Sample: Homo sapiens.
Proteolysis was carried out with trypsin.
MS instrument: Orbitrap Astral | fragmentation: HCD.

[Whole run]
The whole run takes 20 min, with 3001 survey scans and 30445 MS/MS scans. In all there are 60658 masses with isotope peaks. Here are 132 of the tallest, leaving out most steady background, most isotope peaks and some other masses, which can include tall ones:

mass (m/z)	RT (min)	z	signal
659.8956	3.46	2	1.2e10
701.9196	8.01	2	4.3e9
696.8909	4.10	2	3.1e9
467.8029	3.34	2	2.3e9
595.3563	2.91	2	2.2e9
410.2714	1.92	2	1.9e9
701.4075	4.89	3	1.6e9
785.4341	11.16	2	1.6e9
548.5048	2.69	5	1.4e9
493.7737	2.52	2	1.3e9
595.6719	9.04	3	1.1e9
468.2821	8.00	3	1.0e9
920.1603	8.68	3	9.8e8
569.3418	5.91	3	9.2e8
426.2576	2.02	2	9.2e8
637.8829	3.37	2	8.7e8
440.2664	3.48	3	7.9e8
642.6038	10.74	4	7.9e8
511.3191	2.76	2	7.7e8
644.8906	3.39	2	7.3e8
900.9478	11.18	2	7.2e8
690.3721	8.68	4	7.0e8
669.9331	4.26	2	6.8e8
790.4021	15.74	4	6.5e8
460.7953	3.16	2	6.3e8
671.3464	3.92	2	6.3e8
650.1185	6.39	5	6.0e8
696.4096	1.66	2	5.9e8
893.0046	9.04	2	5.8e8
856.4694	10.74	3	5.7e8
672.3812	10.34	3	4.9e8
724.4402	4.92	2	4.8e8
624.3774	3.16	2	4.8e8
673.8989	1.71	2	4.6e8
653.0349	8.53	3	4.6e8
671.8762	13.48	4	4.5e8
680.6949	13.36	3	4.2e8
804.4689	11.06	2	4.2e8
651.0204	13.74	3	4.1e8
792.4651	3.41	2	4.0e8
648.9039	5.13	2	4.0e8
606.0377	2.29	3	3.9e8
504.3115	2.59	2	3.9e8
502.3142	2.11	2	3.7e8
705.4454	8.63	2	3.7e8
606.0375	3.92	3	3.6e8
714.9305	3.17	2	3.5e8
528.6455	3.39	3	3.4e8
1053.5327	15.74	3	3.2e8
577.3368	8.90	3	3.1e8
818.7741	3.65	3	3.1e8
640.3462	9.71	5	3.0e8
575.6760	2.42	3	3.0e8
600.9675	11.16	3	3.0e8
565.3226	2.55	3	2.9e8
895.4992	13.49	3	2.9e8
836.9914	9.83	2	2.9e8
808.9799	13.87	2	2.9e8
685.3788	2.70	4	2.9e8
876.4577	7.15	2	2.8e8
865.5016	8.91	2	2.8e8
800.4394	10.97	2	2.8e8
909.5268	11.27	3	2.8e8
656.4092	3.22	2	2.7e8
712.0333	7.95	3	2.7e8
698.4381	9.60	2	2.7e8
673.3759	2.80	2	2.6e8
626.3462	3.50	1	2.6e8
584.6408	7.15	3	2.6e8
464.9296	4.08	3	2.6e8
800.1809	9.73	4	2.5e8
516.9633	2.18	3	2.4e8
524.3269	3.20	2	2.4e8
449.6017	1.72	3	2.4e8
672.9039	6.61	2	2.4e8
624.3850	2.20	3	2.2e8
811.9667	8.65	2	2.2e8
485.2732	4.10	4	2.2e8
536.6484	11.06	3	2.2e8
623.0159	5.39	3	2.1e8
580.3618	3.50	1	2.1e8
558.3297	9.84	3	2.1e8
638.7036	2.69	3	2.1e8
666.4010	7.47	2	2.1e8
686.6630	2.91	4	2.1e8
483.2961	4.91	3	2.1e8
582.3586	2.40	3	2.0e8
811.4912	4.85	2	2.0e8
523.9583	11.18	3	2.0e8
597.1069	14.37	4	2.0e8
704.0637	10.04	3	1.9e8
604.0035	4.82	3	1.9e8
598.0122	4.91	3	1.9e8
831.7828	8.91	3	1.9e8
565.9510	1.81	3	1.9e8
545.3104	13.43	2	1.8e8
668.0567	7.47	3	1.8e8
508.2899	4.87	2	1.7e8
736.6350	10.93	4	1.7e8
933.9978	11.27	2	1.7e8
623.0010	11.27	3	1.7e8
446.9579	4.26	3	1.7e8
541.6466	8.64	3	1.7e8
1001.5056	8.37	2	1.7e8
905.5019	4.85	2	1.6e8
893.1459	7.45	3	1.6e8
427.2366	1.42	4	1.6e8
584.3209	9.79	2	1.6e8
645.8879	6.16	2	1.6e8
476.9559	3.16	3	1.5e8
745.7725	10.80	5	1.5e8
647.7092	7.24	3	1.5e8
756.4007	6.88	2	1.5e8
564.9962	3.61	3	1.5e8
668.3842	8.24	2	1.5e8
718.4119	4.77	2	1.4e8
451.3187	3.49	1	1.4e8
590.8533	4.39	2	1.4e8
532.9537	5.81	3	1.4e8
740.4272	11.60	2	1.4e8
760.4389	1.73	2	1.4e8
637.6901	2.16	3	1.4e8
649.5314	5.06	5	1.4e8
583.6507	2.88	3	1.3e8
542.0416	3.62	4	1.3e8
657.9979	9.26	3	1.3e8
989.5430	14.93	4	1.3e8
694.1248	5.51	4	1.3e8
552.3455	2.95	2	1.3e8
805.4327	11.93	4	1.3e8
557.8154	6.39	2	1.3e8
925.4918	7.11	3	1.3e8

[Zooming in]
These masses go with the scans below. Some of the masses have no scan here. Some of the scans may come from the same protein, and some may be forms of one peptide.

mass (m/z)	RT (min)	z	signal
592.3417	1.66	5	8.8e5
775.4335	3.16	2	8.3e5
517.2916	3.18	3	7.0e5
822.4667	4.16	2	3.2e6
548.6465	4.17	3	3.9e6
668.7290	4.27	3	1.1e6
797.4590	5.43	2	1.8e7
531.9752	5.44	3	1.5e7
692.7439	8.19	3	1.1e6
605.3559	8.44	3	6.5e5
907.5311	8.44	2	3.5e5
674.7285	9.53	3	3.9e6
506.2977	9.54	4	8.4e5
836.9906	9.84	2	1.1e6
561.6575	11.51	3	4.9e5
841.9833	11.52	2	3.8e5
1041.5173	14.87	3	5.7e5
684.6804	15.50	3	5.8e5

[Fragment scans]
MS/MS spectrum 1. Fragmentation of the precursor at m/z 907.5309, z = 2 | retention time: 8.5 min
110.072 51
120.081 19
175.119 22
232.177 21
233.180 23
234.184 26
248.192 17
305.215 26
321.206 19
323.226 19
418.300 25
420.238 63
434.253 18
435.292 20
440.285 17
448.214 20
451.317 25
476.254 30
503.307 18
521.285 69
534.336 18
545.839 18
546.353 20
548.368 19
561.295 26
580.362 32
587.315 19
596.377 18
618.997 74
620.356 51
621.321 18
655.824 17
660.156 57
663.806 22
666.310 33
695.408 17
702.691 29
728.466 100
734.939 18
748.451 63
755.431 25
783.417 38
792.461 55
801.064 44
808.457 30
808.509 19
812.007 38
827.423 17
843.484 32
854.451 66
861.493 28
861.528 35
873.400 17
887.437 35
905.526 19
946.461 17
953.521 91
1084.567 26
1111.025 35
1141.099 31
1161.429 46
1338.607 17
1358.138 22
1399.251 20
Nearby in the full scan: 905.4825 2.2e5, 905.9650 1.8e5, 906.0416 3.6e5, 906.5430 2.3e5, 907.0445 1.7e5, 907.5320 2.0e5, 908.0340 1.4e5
Assignments:
451.317  y1
580.362  y2
748.451  y4
861.528  y5
420.238  b1
521.285  b2
620.356  b3
783.417  b4
854.451  b5
953.521  b6
305.215  whole tag
Candidate: (tmtpro)-DTVYAVIPAEK(tmtpro), 0.99
From: ATP synthase mitochondrial F1 complex assembly factor 1 (ATPAF1, Q5TC12)

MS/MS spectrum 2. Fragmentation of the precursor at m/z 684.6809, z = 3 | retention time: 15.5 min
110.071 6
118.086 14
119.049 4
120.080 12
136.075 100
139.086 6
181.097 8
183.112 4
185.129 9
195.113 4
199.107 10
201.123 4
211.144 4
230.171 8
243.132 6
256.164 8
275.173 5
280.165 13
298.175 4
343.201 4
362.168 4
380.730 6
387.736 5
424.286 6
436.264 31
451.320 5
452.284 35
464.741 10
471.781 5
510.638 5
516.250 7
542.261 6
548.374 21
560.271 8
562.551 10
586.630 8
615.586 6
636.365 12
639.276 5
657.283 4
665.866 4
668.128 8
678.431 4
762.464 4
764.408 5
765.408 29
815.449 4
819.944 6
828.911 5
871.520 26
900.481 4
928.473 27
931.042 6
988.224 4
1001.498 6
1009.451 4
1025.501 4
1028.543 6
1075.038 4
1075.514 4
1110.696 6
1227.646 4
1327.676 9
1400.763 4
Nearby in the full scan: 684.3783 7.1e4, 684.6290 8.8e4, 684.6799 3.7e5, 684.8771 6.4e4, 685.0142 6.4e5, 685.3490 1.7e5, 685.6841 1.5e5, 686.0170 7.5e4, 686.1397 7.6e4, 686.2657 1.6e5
Assignments:
118.086  y1
1025.501  y9
452.284  b1
636.365  b3
765.408  b4
928.473  b5
424.286  a1
900.481  a5
280.165  int VPT-H2O
298.175  int VPT
362.168  int VFD
560.271  int PTVFD
120.080  imm F
136.075  imm Y
Candidate: (tmtpro)-FPSEYVPTVFDNYAV, 0.75
From: Cell division control protein 42 homolog (CDC42, P60953), if the peptide is right

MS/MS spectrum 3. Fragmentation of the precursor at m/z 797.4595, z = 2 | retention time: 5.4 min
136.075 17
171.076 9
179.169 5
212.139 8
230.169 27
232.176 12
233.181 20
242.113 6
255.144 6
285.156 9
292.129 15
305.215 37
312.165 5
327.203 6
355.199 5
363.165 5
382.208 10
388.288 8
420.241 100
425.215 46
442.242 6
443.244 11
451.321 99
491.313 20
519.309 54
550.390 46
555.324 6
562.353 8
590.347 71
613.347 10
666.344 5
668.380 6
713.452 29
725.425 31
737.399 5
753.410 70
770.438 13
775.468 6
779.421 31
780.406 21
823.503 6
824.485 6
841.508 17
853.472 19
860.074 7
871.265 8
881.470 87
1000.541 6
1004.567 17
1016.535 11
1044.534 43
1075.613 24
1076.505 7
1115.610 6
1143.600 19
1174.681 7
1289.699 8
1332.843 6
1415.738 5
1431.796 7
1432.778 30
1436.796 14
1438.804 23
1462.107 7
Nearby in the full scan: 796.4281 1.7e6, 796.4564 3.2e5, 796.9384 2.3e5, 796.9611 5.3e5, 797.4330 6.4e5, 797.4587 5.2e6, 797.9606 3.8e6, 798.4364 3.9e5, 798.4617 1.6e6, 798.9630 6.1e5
Assignments:
451.321  y1
550.390  y2
713.452  y3
841.508  y4
1004.567  y5
1075.613  y6
1174.681  y7
420.241  b1
519.309  b2
590.347  b3
753.410  b4
881.470  b5
1044.534  b6
1143.600  b7
823.503  y4-H2O
824.485  y4-NH3
491.313  a2
562.353  a3
853.472  a5
1016.535  a6
1115.610  a7
292.129  int YQ
363.165  int AYQ
136.075  imm Y
305.215  whole tag
Candidate: (tmtpro)-DVAYQYVK(tmtpro), 0.99
From: Single-stranded DNA-binding protein, mitochondrial (SSBP1, Q04837)

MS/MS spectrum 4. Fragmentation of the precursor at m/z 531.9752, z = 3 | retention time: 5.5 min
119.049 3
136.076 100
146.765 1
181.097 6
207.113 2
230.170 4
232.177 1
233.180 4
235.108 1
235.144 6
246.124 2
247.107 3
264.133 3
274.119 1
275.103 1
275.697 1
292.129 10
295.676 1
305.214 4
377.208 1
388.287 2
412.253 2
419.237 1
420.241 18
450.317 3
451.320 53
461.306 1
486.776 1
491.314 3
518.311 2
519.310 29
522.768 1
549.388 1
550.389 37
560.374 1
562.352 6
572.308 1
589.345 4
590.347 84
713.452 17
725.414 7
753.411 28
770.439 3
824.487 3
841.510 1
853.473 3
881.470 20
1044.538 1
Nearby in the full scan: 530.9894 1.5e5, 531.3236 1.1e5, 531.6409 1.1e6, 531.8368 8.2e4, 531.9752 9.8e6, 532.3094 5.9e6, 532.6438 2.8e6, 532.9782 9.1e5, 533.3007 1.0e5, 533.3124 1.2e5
The same neutral mass as scan 3, at another charge and at about the same time. Shared peaks include scan 3's b3, b4, b5, b6, y1, y2, y3 and y4.
Assignments:
451.320  y1
550.389  y2
275.697  y2^2
713.452  y3
841.510  y4
420.241  b1
519.310  b2
590.347  b3
753.411  b4
881.470  b5
1044.538  b6
824.487  y4-NH3
491.314  a2
562.352  a3
725.414  a4
853.473  a5
207.113  int AY-CO
235.108  int AY
264.133  int YQ-CO
292.129  int YQ
136.076  imm Y
305.214  whole tag
Candidate: (tmtpro)-DVAYQYVK(tmtpro), 0.99
From: Single-stranded DNA-binding protein, mitochondrial (SSBP1, Q04837)

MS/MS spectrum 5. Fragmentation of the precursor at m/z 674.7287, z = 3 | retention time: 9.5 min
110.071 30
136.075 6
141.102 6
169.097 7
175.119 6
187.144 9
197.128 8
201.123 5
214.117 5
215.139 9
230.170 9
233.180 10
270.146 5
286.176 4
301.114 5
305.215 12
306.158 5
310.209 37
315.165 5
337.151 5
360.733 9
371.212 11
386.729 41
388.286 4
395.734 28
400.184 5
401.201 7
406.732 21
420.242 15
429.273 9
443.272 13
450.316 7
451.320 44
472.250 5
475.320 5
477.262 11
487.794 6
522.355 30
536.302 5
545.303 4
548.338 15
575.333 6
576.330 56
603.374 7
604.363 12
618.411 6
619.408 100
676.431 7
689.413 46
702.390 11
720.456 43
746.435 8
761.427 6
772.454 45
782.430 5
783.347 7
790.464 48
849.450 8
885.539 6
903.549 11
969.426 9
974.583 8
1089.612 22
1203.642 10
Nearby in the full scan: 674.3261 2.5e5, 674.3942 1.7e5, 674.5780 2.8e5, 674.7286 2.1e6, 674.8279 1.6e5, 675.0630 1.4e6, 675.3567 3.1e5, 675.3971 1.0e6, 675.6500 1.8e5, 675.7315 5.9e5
Assignments:
451.320  y1
522.355  y2
619.408  y3
310.209  y3^2
720.456  y4
360.733  y4^2
420.242  b1
477.262  b2
576.330  b3
689.413  b4
790.464  b5
903.549  b6
974.583  b7
1089.612  b8
1203.642  b9
772.454  b5-H2O
885.539  b6-H2O
548.338  a3
141.102  int PA-CO
169.097  int PA
187.144  int LT-CO
197.128  int LT-H2O
201.123  int VT
214.117  int NV
215.139  int LT
270.146  int TPA
286.176  int TLA
301.114  int AN(deam)N
315.165  int NVT
400.184  int AN(deam)NV
401.201  int TLAN(deam)
305.215  whole tag
Candidate: (tmtpro)-DGVLTLAN(deam)NVTPAK(tmtpro), 0.95
From: Microtubule-associated protein 4 (MAP4, P27816)

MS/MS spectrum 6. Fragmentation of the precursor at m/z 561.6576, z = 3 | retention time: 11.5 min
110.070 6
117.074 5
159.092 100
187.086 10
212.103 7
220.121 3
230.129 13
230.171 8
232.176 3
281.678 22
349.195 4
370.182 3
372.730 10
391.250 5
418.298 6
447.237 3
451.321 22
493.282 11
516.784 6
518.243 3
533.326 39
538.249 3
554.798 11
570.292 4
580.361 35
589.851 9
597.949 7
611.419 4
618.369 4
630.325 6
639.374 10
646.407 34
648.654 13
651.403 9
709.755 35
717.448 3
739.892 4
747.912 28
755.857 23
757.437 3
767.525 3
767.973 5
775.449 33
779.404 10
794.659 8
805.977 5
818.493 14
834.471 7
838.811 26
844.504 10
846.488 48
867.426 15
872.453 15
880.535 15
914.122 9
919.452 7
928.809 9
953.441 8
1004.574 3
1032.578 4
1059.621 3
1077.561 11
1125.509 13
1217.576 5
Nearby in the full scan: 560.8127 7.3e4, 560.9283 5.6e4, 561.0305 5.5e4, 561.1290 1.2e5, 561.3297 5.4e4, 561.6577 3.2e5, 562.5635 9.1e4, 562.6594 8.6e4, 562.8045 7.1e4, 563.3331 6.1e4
Assignments:
451.321  y1
580.361  y2
651.403  y3
418.298  b1
533.326  b2
646.407  b3
775.449  b4
846.488  b5
1032.578  b6
281.678  y2-H2O^2
757.437  b4-H2O
818.493  a5
1004.574  a6
159.092  imm W
Candidate: (tmtpro)-LDLEAWAEK(tmtpro), 0.99
From: Voltage-dependent calcium channel subunit alpha-2/delta-2 (CACNA2D2, Q9NY47)

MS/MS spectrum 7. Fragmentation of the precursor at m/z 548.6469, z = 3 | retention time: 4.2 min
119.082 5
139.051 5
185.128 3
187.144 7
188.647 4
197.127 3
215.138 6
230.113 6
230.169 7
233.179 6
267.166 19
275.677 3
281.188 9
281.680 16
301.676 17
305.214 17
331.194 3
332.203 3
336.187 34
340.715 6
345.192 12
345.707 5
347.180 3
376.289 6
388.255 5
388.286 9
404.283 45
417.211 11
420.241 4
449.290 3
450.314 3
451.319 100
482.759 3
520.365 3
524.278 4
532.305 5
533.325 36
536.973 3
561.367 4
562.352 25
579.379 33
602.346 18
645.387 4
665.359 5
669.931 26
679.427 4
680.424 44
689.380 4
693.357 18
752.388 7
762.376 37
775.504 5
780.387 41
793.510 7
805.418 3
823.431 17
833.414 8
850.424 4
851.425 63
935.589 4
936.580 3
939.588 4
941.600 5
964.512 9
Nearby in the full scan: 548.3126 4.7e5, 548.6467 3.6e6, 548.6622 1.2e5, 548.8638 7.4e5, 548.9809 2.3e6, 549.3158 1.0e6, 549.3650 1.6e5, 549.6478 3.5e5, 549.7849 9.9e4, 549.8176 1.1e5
Assignments:
451.319  y1
579.379  y2
680.424  y3
340.715  y3^2
793.510  y4
404.283  b1
533.325  b2
693.357  b3
780.387  b4
851.425  b5
964.512  b6
561.367  y2-H2O
562.352  y2-NH3
281.680  y2-NH3^2
332.203  y3-NH3^2
775.504  y4-H2O
388.255  y4-H2O^2
762.376  b4-H2O
833.414  b5-H2O
376.289  a1
665.359  a3
752.388  a4
823.431  a5
185.128  int AL
187.144  int LT-CO
197.127  int LT-H2O
215.138  int LT
230.113  int TQ
305.214  whole tag
Candidate: (tmtpro)-VEC(cam)SALTQK(tmtpro), 0.99
From: Cell division control protein 42 homolog (CDC42, P60953) (or a close relative)

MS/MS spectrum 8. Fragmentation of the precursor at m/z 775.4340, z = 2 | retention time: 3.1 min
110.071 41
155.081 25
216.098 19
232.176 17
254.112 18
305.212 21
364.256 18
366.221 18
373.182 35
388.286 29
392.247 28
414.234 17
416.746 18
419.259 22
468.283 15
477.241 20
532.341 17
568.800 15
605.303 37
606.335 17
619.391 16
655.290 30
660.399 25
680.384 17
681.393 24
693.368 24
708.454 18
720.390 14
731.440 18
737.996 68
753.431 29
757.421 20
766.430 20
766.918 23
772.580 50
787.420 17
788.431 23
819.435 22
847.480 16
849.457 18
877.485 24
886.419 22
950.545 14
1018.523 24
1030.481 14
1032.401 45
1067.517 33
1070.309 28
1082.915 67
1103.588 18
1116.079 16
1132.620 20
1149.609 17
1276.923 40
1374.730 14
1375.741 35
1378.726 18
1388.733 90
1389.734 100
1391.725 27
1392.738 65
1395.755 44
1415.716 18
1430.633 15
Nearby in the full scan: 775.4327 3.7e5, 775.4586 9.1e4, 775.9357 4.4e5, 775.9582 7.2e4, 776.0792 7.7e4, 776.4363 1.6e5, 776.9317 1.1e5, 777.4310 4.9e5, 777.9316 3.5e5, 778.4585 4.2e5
Assignments:
477.241  y4
605.303  y6
819.435  y8
1018.523  y10
419.259  b1
532.341  b2
660.399  b3
731.440  b4
1375.741  b11
373.182  y3-NH3
766.430  precursor-H2O^2
766.918  precursor-NH3^2
305.212  whole tag
Candidate: (tmtpro)-NIQATLGASSQR, 0.99
From: Scavenger receptor class A member 3 (SCARA3, Q6AZY7)

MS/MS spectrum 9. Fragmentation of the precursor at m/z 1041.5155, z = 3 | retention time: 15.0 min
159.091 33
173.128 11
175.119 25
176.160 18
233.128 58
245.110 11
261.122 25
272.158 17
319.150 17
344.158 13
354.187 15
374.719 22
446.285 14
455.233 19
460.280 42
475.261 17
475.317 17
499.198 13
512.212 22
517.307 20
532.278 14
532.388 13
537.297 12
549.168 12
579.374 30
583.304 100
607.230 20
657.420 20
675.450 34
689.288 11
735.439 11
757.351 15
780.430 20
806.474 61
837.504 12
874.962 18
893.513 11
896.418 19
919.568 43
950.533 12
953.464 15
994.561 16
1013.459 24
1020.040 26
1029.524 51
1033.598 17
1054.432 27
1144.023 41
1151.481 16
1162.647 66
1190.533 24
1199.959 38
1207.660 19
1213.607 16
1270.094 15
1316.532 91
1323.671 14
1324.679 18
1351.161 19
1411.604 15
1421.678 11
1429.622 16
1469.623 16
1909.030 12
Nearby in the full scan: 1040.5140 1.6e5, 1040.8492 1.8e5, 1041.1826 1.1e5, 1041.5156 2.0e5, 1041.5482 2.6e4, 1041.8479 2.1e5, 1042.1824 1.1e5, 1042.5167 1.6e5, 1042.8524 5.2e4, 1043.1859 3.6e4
Assignments:
175.119  y1
1054.432  y9
1316.532  y11
1429.622  y12
475.317  b2
806.474  b5
919.568  b6
1033.598  b8
1162.647  b9
1151.481  y10-H2O
1411.604  y12-H2O
1469.623  y13-NH3
657.420  b4-H2O
272.158  int TLG
532.278  int PYTLG
Candidate: (tmtpro)-AVTVMIGGEPYTLGLFDTAGQEDYDR, 0.90
From: Cell division control protein 42 homolog (CDC42, P60953)

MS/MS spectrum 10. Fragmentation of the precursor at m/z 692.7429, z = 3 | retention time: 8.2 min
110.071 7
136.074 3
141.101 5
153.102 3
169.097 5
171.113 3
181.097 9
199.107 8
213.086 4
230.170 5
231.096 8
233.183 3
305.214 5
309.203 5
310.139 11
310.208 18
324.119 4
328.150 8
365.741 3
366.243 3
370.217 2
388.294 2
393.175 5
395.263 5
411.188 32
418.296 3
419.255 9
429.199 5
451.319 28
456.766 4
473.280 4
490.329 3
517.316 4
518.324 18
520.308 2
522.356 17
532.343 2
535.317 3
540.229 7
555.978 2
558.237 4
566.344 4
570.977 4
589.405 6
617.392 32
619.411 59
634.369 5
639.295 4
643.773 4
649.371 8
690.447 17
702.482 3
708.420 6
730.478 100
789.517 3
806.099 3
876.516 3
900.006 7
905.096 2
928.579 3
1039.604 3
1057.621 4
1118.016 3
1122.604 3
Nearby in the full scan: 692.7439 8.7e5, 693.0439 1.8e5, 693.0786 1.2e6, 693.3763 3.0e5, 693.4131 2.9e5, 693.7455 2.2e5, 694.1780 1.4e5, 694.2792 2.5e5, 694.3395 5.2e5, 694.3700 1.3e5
Assignments:
451.319  y1
522.356  y2
619.411  y3
310.208  y3^2
690.447  y4
789.517  y5
395.263  y5^2
520.308  y12^3
419.255  b1
518.324  b2
617.392  b3
730.478  b4
928.579  b6
1057.621  b7
1039.604  b7-H2O
490.329  a2
589.405  a3
702.482  a4
141.101  int AP-CO
169.097  int AP
171.113  int VA
181.097  int PT-H2O
199.107  int PT
213.086  int TE-H2O
231.096  int TE
310.139  int PTE-H2O
328.150  int PTE
429.199  int PTET
558.237  int PTETE
305.214  whole tag
Candidate: (tmtpro)-NVVLPTETEVAPAK(tmtpro), 0.99
From: Microtubule-associated protein 4 (MAP4, P27816)

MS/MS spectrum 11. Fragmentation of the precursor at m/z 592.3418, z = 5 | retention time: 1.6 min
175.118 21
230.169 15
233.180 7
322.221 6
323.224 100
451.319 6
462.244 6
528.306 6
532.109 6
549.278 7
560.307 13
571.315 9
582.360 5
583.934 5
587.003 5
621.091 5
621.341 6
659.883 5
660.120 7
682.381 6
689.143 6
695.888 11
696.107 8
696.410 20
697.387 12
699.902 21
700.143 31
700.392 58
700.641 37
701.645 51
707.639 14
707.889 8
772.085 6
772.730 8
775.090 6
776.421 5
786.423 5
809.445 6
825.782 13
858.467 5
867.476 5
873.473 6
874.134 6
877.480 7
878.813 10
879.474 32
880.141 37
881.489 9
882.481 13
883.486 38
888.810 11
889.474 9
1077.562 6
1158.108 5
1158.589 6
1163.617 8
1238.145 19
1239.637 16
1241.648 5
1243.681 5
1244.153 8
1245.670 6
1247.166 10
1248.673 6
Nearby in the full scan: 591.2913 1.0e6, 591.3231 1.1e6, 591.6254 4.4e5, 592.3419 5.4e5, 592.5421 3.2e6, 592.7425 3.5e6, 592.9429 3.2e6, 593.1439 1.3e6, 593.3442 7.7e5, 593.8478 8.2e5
Assignments: no assignments
Candidate: not identified

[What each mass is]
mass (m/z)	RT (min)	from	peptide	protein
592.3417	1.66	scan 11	unknown	-
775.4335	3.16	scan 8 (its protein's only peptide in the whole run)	(tmtpro)-NIQATLGASSQR	SCARA3 (rests on one peptide)
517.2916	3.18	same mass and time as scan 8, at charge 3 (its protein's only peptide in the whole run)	(tmtpro)-NIQATLGASSQR	SCARA3 (rests on one peptide)
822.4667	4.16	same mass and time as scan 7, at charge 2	(tmtpro)-VEC(cam)SALTQK(tmtpro)	CDC42 (or a close relative)
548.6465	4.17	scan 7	(tmtpro)-VEC(cam)SALTQK(tmtpro)	CDC42 (or a close relative)
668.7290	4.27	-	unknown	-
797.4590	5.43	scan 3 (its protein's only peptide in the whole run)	(tmtpro)-DVAYQYVK(tmtpro)	SSBP1 (rests on one peptide)
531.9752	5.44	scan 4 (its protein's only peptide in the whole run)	(tmtpro)-DVAYQYVK(tmtpro)	SSBP1 (rests on one peptide)
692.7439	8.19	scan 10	(tmtpro)-NVVLPTETEVAPAK(tmtpro)	MAP4
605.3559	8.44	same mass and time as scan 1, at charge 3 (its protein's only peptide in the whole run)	(tmtpro)-DTVYAVIPAEK(tmtpro)	ATPAF1 (rests on one peptide)
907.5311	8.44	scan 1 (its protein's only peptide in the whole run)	(tmtpro)-DTVYAVIPAEK(tmtpro)	ATPAF1 (rests on one peptide)
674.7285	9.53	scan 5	(tmtpro)-DGVLTLAN(deam)NVTPAK(tmtpro)	MAP4
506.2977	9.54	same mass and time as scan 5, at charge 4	(tmtpro)-DGVLTLAN(deam)NVTPAK(tmtpro)	MAP4
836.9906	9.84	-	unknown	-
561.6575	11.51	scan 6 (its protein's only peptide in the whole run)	(tmtpro)-LDLEAWAEK(tmtpro)	CACNA2D2 (rests on one peptide)
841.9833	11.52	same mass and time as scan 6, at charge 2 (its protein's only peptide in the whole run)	(tmtpro)-LDLEAWAEK(tmtpro)	CACNA2D2 (rests on one peptide)
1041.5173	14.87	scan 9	(tmtpro)-AVTVMIGGEPYTLGLFDTAGQEDYDR	CDC42
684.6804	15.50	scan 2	(tmtpro)-FPSEYVPTVFDNYAV (uncertain)	CDC42, if the peptide is right

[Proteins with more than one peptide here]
- Scans 5 and 10: 2 peptides of Microtubule-associated protein 4 (MAP4, P27816). These scans cover residues 333-346 and 561-574 of its 1152 residues.
- Scans 7 and 9: 2 peptides of Cell division control protein 42 homolog (CDC42, P60953). These scans cover residues 41-66 and 155-163 of its 191 residues. 1 of the peptides could also come from a close relative. Scan 2 may belong here too.